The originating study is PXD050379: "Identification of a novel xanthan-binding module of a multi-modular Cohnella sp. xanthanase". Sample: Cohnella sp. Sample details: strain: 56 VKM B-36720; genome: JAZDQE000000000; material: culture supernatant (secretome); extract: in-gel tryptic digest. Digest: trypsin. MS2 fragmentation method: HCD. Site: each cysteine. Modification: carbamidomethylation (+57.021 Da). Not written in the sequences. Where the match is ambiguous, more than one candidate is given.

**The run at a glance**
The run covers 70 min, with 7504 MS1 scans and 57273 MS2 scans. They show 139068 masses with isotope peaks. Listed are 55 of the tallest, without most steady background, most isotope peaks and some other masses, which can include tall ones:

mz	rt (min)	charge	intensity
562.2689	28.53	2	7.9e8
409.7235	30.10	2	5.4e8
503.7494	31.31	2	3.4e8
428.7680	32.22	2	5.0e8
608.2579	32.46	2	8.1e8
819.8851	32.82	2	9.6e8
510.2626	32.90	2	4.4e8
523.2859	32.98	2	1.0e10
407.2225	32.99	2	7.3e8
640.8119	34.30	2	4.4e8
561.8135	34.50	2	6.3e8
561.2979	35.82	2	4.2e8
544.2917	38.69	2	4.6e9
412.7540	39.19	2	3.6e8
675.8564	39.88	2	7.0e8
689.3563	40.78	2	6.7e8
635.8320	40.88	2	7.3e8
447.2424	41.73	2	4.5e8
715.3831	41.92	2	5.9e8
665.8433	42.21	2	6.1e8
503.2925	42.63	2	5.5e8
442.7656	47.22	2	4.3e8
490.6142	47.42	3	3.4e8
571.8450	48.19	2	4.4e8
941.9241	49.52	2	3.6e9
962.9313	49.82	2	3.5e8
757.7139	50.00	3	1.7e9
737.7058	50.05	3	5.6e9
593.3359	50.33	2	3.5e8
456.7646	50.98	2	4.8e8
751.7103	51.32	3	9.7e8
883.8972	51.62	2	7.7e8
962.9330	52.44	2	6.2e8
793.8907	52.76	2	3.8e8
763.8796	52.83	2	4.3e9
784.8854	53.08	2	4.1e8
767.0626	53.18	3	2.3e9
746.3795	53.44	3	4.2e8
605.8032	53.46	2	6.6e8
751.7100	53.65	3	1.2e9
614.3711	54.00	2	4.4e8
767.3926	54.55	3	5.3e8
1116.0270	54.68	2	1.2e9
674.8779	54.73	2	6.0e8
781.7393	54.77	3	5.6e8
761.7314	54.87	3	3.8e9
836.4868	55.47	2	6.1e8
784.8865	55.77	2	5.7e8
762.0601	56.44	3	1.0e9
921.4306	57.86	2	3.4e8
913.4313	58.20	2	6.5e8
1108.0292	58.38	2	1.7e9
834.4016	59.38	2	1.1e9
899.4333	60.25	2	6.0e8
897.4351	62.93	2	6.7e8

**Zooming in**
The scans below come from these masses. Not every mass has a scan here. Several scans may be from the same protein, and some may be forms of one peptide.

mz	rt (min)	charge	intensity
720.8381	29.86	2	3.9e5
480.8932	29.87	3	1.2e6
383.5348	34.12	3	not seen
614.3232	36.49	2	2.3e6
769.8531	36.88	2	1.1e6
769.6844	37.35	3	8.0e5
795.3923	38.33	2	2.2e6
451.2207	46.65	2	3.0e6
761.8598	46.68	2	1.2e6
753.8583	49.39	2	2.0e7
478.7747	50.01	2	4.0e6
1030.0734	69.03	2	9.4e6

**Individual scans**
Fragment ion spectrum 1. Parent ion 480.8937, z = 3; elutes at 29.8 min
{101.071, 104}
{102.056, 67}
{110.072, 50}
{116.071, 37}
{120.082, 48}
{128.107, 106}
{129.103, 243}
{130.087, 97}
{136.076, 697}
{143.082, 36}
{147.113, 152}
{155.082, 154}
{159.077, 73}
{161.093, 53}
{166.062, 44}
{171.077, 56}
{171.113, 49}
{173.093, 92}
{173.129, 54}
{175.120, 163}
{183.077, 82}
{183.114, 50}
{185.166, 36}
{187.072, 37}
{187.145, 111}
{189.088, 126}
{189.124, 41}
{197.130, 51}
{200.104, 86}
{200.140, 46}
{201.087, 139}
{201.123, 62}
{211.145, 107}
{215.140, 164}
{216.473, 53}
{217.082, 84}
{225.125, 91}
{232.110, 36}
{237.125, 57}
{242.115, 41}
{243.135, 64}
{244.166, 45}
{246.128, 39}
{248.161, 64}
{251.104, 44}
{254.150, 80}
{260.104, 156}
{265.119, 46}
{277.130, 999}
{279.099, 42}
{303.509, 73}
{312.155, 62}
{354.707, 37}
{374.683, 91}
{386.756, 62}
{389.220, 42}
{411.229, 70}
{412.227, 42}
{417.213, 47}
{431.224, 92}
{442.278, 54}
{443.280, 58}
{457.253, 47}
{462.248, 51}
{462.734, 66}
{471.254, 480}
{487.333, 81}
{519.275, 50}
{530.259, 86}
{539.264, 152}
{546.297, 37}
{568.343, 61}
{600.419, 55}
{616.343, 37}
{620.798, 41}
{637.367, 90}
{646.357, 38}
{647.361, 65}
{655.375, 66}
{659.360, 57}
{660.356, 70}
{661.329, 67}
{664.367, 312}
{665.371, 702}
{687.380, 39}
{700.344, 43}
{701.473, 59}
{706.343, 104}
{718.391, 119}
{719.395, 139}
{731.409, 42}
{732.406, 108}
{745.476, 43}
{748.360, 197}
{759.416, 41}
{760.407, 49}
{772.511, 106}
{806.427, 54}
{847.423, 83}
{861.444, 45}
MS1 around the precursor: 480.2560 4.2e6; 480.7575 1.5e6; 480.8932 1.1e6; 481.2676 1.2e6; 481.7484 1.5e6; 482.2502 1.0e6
Interpretation: EAYDTLSDDQKR
Assignment confidence: very high, 99%
From: Chaperone protein DnaJ (dnaJ, A0ABT6TK62, Cohnella hashimotonis)
Ion assignments: 101.071 Q immonium | 102.056 a1 | 136.076 Y immonium | 173.093 a2 | 175.120 y1 | 183.077 b2-H2O | 201.087 b2 | 374.683 y6++ | 431.224 y7++ | 530.259 y9-H2O++ | 539.264 y9++ | 546.297 y4 | 620.798 y10++ | 661.329 y5 | 748.360 y6 | 861.444 y7

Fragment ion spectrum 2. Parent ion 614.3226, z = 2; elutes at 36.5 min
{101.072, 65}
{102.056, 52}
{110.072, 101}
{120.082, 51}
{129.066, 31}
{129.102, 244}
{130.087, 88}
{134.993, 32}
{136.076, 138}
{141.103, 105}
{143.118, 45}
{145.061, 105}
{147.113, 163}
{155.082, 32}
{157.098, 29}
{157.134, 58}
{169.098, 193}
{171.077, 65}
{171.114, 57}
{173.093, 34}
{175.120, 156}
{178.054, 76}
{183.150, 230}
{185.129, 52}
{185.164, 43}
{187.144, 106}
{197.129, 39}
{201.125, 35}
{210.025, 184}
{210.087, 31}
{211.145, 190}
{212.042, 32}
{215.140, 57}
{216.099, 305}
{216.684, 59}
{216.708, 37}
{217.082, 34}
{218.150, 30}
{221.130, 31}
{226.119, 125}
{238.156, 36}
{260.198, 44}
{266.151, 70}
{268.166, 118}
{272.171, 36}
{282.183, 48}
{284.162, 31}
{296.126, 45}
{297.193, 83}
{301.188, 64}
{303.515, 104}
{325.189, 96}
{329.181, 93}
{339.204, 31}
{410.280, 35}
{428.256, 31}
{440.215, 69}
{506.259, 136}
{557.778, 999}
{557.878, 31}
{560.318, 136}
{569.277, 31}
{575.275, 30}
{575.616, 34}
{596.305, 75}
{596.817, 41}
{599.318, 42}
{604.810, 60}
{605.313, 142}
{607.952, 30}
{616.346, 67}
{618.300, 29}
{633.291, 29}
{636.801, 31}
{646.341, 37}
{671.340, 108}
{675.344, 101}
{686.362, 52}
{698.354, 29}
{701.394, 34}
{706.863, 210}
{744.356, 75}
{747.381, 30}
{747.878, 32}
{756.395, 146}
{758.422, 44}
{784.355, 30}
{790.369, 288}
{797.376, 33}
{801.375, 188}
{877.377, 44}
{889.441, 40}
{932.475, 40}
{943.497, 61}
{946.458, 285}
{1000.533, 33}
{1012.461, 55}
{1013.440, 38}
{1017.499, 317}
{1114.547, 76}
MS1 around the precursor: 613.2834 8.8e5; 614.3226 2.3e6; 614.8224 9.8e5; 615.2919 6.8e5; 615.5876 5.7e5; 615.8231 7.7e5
Interpretation: IPAGVDDGSQLR
Assignment confidence: very high, 99%
From: Chaperone protein DnaJ (dnaJ, A0ABT6TK62, Cohnella hashimotonis)
Ion assignments: 101.072 Q immonium | 175.120 y1 | 183.150 a2 | 211.145 b2 | 226.119 internal-PAG | 282.183 b3 | 325.189 internal-PAGV | 329.181 internal-SQL | 339.204 b4 | 440.215 internal-PAGVD | 557.778 y11++ | 560.318 y5 | 605.313 p-H2O++ | 675.344 y6 | 790.369 y7 | 889.441 y8 | 946.458 y9 | 1017.499 y10 | 1114.547 y11

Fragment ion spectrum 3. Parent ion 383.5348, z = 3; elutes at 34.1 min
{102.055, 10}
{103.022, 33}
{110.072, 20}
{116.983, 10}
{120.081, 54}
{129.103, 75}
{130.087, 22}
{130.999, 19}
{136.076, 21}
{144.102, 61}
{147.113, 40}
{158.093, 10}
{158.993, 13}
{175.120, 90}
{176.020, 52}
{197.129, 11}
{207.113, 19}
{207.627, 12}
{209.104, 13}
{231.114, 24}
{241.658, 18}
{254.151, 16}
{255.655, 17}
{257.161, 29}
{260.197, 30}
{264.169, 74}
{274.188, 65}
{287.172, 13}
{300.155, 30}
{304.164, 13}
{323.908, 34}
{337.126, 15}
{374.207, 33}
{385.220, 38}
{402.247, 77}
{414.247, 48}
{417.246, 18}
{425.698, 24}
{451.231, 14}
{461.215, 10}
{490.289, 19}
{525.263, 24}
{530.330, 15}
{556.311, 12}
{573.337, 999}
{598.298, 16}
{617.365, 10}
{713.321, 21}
Interpretation: VKAHDFFER
Assignment confidence: high, 90%
From: Chaperone protein DnaJ (dnaJ, A0ABT6TK62, Cohnella hashimotonis)
Ion assignments: 102.055 E immonium | 110.072 H immonium | 120.081 F immonium | 158.093 y1-NH3 | 175.120 y1 | 304.164 y2 | 425.698 y6++ | 451.231 y3 | 461.215 y7++ | 525.263 y8++ | 598.298 y4 | 713.321 y5

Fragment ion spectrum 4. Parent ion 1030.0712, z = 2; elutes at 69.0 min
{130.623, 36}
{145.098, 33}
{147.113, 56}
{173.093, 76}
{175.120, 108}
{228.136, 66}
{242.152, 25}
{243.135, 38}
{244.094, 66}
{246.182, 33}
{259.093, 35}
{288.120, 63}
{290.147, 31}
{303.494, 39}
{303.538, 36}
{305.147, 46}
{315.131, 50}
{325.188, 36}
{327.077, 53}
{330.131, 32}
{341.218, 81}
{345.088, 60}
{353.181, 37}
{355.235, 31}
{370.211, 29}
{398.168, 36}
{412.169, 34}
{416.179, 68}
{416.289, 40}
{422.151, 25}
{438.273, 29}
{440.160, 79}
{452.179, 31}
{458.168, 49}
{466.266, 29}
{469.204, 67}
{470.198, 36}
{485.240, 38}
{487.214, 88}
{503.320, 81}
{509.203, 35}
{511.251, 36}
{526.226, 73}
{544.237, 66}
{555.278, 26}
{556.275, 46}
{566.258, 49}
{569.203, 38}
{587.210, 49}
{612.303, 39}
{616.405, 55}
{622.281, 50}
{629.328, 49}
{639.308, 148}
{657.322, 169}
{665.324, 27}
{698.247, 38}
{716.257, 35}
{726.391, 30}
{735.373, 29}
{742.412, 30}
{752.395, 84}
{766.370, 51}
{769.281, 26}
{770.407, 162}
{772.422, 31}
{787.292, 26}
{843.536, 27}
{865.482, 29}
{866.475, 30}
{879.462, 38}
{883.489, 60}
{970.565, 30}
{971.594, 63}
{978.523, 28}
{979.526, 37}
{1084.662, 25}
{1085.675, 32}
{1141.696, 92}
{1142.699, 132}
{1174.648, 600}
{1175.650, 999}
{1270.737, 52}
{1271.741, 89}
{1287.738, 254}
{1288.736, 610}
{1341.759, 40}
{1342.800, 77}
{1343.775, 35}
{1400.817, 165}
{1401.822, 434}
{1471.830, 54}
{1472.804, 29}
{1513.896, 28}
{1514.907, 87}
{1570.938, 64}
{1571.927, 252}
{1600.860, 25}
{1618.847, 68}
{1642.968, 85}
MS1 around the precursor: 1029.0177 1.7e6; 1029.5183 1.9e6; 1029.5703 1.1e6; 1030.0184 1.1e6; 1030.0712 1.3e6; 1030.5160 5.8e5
Interpretation: TADQAGLIIPVVITVFEDR as its M+2 isotope
Assignment confidence: very high, 99%
From: Large ribosomal subunit protein uL11 (rplK, A0ABT6T955, Cohnella hashimotonis)
Ion assignments: 145.098 a2 | 173.093 b2 | 175.120 y1 | 242.152 internal-AGL | 288.120 b3 | 290.147 y2 | 315.131 internal-ADQ | 355.235 internal-AGLI | 370.211 internal-QAGL | 398.168 b4-H2O | 416.179 b4 | 469.204 b5-H2O | 487.214 b5 | 526.226 b6-H2O | 544.237 b6 | 566.258 y4 | 629.328 a7 | 639.308 b7-H2O | 657.322 b7 | 665.324 y5 | 742.412 a8 | 752.395 b8-H2O | 766.370 y6 | 770.407 b8 | 865.482 b9-H2O | 879.462 y7 | 883.489 b9 | 978.523 y8 | 979.526 y8 isotope | 1174.648 y10 | 1175.650 y10 isotope | 1287.738 y11 | 1288.736 y11 isotope | 1400.817 y12 | 1401.822 y12 isotope | 1513.896 y13 | 1514.907 y13 isotope | 1570.938 y14

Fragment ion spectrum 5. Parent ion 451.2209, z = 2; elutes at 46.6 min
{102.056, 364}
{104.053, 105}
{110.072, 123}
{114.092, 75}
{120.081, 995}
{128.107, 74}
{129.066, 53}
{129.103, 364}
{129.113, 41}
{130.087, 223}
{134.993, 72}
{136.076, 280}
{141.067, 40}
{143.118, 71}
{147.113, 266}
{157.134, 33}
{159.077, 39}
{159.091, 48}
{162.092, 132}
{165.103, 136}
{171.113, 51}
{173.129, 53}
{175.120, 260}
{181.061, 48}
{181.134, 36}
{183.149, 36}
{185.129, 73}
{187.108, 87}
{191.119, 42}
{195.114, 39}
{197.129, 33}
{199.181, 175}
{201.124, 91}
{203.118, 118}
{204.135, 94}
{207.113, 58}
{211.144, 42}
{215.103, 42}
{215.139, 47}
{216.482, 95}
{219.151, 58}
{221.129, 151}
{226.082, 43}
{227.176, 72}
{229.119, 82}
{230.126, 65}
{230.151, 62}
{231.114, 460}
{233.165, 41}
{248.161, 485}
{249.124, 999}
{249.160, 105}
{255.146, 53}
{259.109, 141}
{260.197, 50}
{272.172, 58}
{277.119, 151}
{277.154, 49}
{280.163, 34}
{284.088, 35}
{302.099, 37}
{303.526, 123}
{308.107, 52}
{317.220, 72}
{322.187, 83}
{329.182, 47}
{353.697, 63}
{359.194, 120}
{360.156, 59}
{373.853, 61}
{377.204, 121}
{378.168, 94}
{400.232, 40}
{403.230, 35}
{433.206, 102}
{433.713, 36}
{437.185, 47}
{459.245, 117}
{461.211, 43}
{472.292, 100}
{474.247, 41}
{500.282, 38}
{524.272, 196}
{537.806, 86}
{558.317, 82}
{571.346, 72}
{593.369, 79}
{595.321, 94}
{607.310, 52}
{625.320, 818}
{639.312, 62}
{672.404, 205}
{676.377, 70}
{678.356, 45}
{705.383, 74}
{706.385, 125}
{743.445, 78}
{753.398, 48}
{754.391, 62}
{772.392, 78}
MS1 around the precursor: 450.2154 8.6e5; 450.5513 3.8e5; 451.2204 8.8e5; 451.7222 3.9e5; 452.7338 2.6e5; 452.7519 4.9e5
Interpretation: [+42.0106]-SFTFETK
Assignment confidence: high, 90%
From: Large ribosomal subunit protein uL11 (rplK, A0ABT6T955, Cohnella hashimotonis)
Ion assignments: 102.056 a1 | 120.081 F immonium | 129.103 y1-H2O | 130.087 y1-NH3 | 147.113 y1 | 230.151 y2-H2O | 248.161 y2 | 249.124 a2 | 259.109 b2-H2O | 277.119 b2 | 359.194 y3-H2O | 360.156 b3-H2O | 377.204 y3 | 378.168 b3 | 524.272 y4 | 607.310 y5-H2O | 625.320 y5 | 772.392 y6

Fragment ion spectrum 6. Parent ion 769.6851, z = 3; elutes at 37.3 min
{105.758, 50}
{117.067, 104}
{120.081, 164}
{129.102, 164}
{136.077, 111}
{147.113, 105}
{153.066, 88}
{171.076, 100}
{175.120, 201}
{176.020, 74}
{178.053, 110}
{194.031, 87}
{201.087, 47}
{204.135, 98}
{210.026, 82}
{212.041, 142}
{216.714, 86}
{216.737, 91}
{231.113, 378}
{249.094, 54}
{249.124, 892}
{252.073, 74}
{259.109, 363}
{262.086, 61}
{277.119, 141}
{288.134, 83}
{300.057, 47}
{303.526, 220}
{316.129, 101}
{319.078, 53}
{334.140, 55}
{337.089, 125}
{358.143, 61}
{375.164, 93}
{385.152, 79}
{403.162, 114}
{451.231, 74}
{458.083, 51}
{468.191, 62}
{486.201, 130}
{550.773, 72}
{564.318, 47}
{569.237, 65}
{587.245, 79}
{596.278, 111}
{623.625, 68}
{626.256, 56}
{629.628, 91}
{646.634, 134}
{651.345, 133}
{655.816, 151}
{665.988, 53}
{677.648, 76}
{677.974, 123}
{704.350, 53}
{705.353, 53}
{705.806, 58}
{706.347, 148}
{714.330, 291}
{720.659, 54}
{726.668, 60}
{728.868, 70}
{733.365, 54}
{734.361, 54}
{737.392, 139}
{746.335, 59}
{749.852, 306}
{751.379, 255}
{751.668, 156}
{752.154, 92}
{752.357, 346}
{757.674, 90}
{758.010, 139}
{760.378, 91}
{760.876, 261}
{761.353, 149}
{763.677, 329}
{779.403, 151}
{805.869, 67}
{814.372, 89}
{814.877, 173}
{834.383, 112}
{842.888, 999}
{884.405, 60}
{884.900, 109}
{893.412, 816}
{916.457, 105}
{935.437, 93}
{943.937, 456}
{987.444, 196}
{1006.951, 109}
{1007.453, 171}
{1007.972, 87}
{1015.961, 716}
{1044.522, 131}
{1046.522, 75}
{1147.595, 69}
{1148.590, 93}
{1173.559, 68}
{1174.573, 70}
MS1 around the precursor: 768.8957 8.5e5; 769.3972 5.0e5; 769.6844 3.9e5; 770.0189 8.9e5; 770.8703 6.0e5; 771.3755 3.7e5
Interpretation: EFGSTTGESTHEQHQSIFER
Assignment confidence: very high, 99%
From: Chaperone protein DnaJ (dnaJ, A0ABT6TK62, Cohnella hashimotonis)
Ion assignments: 120.081 F immonium | 175.120 y1 | 249.124 a2 | 259.109 b2-H2O | 277.119 b2 | 316.129 b3-H2O | 334.140 b3 | 403.162 b4-H2O | 451.231 y3 | 564.318 y4 | 651.345 y5 | 655.816 y10++ | 677.648 y18+++ | 706.347 y11++ | 726.668 y19+++ | 749.852 y12++ | 763.677 p-H2O+++ | 779.403 y6 | 805.869 y13-NH3++ | 814.372 y13++ | 814.877 y13++ isotope | 834.383 y14-NH3++ | 842.888 y14++ | 884.405 y15-H2O++ | 884.900 y15-NH3++ | 893.412 y15++ | 916.457 y7 | 943.937 y16++ | 987.444 y17++ | 1006.951 y18-H2O++ | 1007.453 y18-NH3++ | 1015.961 y18++ | 1044.522 y8 | 1173.559 y9

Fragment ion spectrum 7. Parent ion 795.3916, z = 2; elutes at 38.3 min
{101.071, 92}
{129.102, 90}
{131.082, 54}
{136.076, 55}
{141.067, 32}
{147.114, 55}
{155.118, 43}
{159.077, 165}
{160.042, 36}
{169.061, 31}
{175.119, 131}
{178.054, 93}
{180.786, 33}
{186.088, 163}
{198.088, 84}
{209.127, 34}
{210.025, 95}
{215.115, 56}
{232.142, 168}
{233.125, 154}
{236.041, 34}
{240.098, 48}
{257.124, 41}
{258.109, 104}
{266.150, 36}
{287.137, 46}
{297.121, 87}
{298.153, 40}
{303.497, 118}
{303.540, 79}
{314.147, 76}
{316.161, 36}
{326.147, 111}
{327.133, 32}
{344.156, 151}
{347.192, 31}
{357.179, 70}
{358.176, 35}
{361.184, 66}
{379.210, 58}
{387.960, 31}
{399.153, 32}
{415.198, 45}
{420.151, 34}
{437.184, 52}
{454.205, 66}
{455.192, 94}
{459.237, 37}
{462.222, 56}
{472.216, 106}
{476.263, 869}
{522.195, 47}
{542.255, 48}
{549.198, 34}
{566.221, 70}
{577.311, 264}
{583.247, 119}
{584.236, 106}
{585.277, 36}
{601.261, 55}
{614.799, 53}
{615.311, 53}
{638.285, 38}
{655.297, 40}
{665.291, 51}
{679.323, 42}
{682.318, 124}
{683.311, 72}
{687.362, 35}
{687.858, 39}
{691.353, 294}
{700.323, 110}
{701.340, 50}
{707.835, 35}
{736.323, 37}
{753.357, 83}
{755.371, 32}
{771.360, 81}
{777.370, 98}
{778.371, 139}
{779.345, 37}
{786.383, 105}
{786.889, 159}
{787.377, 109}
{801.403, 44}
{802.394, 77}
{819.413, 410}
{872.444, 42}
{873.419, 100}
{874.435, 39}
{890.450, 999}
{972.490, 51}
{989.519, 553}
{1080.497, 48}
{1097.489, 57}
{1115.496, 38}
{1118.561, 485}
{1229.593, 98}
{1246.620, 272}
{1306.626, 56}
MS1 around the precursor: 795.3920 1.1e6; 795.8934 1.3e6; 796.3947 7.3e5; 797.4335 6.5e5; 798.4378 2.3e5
Interpretation: GTGQQEVAQNTPFGR
Assignment confidence: very high, 99%
From: Chaperone protein DnaJ (dnaJ, A0ABT6TK62, Cohnella hashimotonis)
Ion assignments: 101.071 Q immonium | 131.082 a2 | 141.067 b2-H2O | 159.077 b2 | 175.119 y1 | 186.088 internal-GQ | 198.088 b3-H2O | 215.115 y2-NH3 | 232.142 y2 | 240.098 internal-QE-H2O | 257.124 internal-QQ | 258.109 internal-QE | 287.137 internal-TGQ | 314.147 internal-GQQ | 316.161 a4 | 326.147 b4-H2O | 327.133 b4-NH3 | 344.156 b4 | 357.179 internal-QEV | 379.210 y3 | 415.198 internal-TGQQ | 454.205 b5-H2O | 455.192 b5-NH3 | 459.237 y4-NH3 | 472.216 b5 | 476.263 y4 | 577.311 y5 | 583.247 b6-H2O | 584.236 b6-NH3 | 601.261 b6 | 679.323 y12-NH3++ | 682.318 b7-H2O | 691.353 y6 | 700.323 b7 | 707.835 y13-NH3++ | 753.357 b8-H2O | 771.360 b8 | 786.383 p-H2O++ | 786.889 p-H2O++ isotope | 801.403 y7-H2O | 802.394 y7-NH3 | 819.413 y7 | 872.444 y8-H2O | 873.419 y8-NH3 | 890.450 y8 | 972.490 y9-NH3 | 989.519 y9 | 1097.489 b11-NH3 | 1118.561 y10 | 1229.593 y11-NH3 | 1246.620 y11

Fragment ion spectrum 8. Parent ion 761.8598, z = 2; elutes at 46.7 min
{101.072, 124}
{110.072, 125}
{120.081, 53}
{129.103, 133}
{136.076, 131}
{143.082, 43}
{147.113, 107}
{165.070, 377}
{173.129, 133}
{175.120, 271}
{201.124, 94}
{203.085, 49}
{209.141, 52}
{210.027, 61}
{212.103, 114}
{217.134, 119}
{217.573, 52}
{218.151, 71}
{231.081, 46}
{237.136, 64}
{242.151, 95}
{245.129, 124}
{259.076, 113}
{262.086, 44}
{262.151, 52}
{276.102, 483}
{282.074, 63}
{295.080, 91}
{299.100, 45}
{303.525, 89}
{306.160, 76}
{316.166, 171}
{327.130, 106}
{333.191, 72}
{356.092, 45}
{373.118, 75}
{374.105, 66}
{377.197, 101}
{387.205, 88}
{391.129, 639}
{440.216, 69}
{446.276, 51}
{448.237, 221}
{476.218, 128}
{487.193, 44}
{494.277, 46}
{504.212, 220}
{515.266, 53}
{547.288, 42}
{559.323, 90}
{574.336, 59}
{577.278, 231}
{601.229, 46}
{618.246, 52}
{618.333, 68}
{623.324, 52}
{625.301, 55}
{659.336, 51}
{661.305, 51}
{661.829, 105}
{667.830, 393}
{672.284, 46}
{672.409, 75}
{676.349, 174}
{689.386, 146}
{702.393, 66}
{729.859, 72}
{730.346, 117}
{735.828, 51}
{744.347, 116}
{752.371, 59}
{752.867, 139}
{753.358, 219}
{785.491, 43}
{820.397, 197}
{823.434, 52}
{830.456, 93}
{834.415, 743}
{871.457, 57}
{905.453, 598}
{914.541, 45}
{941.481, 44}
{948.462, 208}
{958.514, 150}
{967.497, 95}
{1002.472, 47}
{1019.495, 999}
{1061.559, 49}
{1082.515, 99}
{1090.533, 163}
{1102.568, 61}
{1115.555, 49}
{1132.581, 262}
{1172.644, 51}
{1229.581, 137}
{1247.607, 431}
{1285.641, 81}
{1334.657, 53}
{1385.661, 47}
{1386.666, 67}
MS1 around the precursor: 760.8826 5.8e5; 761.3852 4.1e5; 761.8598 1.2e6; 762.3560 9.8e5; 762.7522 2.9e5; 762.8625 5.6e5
Interpretation: M[+15.9949]QDLNAASVEAAMR
Assignment confidence: very high, 99%
From: Large ribosomal subunit protein uL11 (rplK, A0ABT6T955, Cohnella hashimotonis)
Ion assignments: 101.072 Q immonium | 143.082 internal-AA | 175.120 y1 | 203.085 internal-AM | 212.103 b2-CH4SO | 259.076 b2-NH3 | 276.102 b2 | 306.160 y2 | 327.130 b3-CH4SO | 373.118 b3-H2O | 374.105 b3-NH3 | 377.197 y3 | 391.129 b3 | 440.216 b4-CH4SO | 448.237 y4 | 476.218 a4 | 504.212 b4 | 577.278 y5 | 601.229 b5-NH3 | 676.349 y6 | 729.859 p-CH4SO++ | 834.415 y8 | 905.453 y9 | 1002.472 y10-NH3 | 1019.495 y10 | 1082.515 b11-CH4SO | 1115.555 y11-NH3 | 1132.581 y11 | 1247.607 y12

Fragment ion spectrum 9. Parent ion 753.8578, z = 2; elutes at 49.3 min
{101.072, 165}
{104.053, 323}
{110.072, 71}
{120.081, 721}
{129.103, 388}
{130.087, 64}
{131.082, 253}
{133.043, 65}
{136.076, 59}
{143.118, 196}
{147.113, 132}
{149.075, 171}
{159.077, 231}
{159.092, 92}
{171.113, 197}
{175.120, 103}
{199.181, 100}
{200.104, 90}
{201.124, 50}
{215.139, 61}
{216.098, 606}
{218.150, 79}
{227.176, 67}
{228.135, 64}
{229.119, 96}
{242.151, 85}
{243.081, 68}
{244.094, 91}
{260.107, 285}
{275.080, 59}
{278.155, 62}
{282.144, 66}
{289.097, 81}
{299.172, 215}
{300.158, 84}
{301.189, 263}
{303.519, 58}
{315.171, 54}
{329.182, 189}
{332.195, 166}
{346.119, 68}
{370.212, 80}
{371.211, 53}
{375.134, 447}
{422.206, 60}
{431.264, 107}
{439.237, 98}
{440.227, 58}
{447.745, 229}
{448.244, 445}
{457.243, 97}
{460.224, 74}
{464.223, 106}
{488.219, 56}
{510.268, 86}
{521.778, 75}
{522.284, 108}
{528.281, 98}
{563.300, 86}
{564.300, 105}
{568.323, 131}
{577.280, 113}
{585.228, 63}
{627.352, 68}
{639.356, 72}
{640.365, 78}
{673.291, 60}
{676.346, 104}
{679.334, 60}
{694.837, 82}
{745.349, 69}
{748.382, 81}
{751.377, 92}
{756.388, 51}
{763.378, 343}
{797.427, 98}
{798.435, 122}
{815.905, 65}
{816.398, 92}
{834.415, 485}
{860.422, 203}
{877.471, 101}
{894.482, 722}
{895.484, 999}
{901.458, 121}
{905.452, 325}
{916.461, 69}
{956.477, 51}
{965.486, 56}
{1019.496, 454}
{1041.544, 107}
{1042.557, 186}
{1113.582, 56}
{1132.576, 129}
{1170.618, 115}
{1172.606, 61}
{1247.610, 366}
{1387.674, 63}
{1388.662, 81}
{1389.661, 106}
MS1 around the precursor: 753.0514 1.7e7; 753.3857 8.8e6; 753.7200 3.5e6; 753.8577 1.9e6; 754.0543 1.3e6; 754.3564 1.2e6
Against scan 8, the neutral mass is about 16.00 Da lighter. Shared peaks include that scan's y1, y5, y6, y8, y9, y10, y11 and y12. Shifted by that mass: scan 8's b3 to 375.134, b4 to 488.219.
Interpretation: MQDLNAASVEAAMR
Assignment confidence: very high, 99%
From: Large ribosomal subunit protein uL11 (rplK, A0ABT6T955, Cohnella hashimotonis)
Ion assignments: 101.072 Q immonium | 104.053 M immonium | 175.120 y1 | 243.081 b2-NH3 | 260.107 b2 | 282.144 internal-VEA-H2O | 299.172 internal-LNA | 300.158 internal-VEA | 329.182 internal-AASV | 370.212 internal-LNAA | 375.134 b3 | 460.224 a4 | 488.219 b4 | 577.280 y5 | 676.346 y6 | 679.334 y13-H2O++ | 745.349 p-NH3++ | 763.378 y7 | 816.398 y8-H2O | 834.415 y8 | 905.452 y9 | 1019.496 y10 | 1132.576 y11 | 1247.610 y12

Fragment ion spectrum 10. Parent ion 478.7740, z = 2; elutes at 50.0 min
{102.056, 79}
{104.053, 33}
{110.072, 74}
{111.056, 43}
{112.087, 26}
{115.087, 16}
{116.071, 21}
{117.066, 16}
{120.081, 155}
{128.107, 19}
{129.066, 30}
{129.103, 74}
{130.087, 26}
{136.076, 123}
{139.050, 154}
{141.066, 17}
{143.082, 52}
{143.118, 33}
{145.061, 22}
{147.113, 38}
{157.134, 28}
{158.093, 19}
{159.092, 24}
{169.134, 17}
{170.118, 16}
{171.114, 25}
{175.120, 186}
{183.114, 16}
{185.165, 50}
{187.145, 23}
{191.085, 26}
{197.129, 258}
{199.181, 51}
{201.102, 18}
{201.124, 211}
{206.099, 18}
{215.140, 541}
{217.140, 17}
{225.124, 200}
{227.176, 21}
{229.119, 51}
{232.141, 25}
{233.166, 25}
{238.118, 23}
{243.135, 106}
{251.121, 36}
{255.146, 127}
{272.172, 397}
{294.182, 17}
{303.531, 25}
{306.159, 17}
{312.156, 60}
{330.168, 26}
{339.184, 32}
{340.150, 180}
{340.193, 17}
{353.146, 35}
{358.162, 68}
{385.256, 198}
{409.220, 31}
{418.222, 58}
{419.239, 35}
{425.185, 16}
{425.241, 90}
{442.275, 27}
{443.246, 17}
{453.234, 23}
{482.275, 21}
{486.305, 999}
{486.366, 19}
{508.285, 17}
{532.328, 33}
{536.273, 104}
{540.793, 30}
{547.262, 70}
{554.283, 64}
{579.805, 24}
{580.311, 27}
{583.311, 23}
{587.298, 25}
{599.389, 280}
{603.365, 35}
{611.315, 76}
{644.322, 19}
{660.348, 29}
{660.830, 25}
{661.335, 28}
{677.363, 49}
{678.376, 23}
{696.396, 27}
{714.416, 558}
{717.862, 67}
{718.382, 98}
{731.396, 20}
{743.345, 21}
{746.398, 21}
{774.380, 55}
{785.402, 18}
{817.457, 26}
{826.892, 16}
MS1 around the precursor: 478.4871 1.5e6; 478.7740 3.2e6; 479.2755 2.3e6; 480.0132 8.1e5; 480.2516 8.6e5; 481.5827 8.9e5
Interpretation: ELDITIPR
Assignment confidence: very high, 99%
From: Chaperone protein DnaJ (dnaJ, A0ABT6TK62, Cohnella hashimotonis)
Ion assignments: 102.056 a1 | 112.087 R-NH3 immonium | 158.093 y1-NH3 | 175.120 y1 | 201.124 internal-LD-CO | 215.140 a2 | 225.124 b2-H2O | 229.119 internal-LD | 243.135 b2 | 255.146 y2-NH3 | 272.172 y2 | 330.168 a3 | 340.150 b3-H2O | 358.162 b3 | 385.256 y3 | 453.234 b4-H2O | 486.305 y4 | 554.283 b5-H2O | 599.389 y5 | 714.416 y6

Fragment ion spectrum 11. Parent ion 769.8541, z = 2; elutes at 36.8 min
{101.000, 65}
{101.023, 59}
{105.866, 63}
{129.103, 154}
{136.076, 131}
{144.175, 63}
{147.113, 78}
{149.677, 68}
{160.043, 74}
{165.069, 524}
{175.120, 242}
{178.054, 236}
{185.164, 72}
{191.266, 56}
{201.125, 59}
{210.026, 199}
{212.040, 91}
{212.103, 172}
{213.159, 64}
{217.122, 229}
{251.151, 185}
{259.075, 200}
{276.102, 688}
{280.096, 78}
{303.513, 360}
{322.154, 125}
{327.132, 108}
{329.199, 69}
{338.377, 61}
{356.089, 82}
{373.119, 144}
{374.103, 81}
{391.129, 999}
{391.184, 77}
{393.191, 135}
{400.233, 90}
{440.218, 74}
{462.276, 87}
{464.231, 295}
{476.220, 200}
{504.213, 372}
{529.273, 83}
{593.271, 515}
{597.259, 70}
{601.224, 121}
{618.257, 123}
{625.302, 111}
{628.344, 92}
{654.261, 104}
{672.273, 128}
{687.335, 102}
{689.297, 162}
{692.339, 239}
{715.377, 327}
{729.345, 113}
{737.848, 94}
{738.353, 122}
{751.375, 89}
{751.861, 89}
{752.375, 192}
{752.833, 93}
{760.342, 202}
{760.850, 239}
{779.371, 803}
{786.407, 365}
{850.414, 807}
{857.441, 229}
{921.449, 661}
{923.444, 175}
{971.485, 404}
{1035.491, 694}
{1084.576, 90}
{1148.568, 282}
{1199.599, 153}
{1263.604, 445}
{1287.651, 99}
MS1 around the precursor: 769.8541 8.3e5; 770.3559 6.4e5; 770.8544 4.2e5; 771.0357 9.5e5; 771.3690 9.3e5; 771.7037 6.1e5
Against scan 8, this peptide measures about 15.99 Da heavier. Recurring here: that scan's b2, b3, b4 and y1. Moved by the same mass: scan 8's y2 to 322.154, y3 to 393.191, y4 to 464.231, y5 to 593.271, y6 to 692.339.
Interpretation: M[+15.9949]QDLNAASVEAAM[+15.9949]R
Assignment confidence: very high, 99%
From: Large ribosomal subunit protein uL11 (rplK, A0ABT6T955, Cohnella hashimotonis)
Ion assignments: 175.120 y1 | 212.103 b2-CH4SO | 259.075 b2-NH3 | 276.102 b2 | 322.154 y2 | 327.132 b3-CH4SO | 373.119 b3-H2O | 374.103 b3-NH3 | 391.129 b3 | 393.191 y3 | 400.233 y4-CH4SO | 440.218 b4-CH4SO | 464.231 y4 | 476.220 a4 | 504.213 b4 | 529.273 y5-CH4SO | 593.271 y5 | 601.224 b5-NH3 | 618.257 b5 | 628.344 y6-CH4SO | 672.273 b6-NH3 | 687.335 y13-H2O++ | 689.297 b6 | 692.339 y6 | 715.377 y7-CH4SO | 737.848 p-CH4SO++ | 738.353 p-CH4SO++ isotope | 760.342 b7 | 760.850 p-H2O++ | 779.371 y7 | 786.407 y8-CH4SO | 850.414 y8 | 921.449 y9 | 1035.491 y10 | 1084.576 y11-CH4SO | 1148.568 y11 | 1199.599 y12-CH4SO | 1263.604 y12

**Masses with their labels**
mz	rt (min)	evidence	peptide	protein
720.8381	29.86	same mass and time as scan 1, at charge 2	EAYDTLSDDQKR	dnaJ
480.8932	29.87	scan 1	EAYDTLSDDQKR	dnaJ
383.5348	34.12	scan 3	VKAHDFFER	dnaJ
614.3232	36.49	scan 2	IPAGVDDGSQLR	dnaJ
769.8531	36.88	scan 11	M[+15.9949]QDLNAASVEAAM[+15.9949]R	rplK
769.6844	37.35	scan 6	EFGSTTGESTHEQHQSIFER	dnaJ
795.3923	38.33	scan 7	GTGQQEVAQNTPFGR	dnaJ
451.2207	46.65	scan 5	[+42.0106]-SFTFETK	rplK
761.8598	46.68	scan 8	M[+15.9949]QDLNAASVEAAMR	rplK
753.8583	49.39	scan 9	MQDLNAASVEAAMR	rplK
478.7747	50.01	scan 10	ELDITIPR	dnaJ
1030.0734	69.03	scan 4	TADQAGLIIPVVITVFEDR as its M+2 isotope	rplK

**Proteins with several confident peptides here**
- Scans 1, 2, 3, 6, 7 and 10: 6 peptides of Chaperone protein DnaJ (dnaJ, A0ABT6TK62, Cohnella hashimotonis). These scans cover residues 52-63, 131-138, 164-178, 218-229, 252-260 and 345-364 of its 372 residues.
- Scans 4, 5, 8, 9 and 11: 3 peptides of Large ribosomal subunit protein uL11 (rplK, A0ABT6T955, Cohnella hashimotonis). These scans cover residues 46-71 and 113-126 of its 141 residues.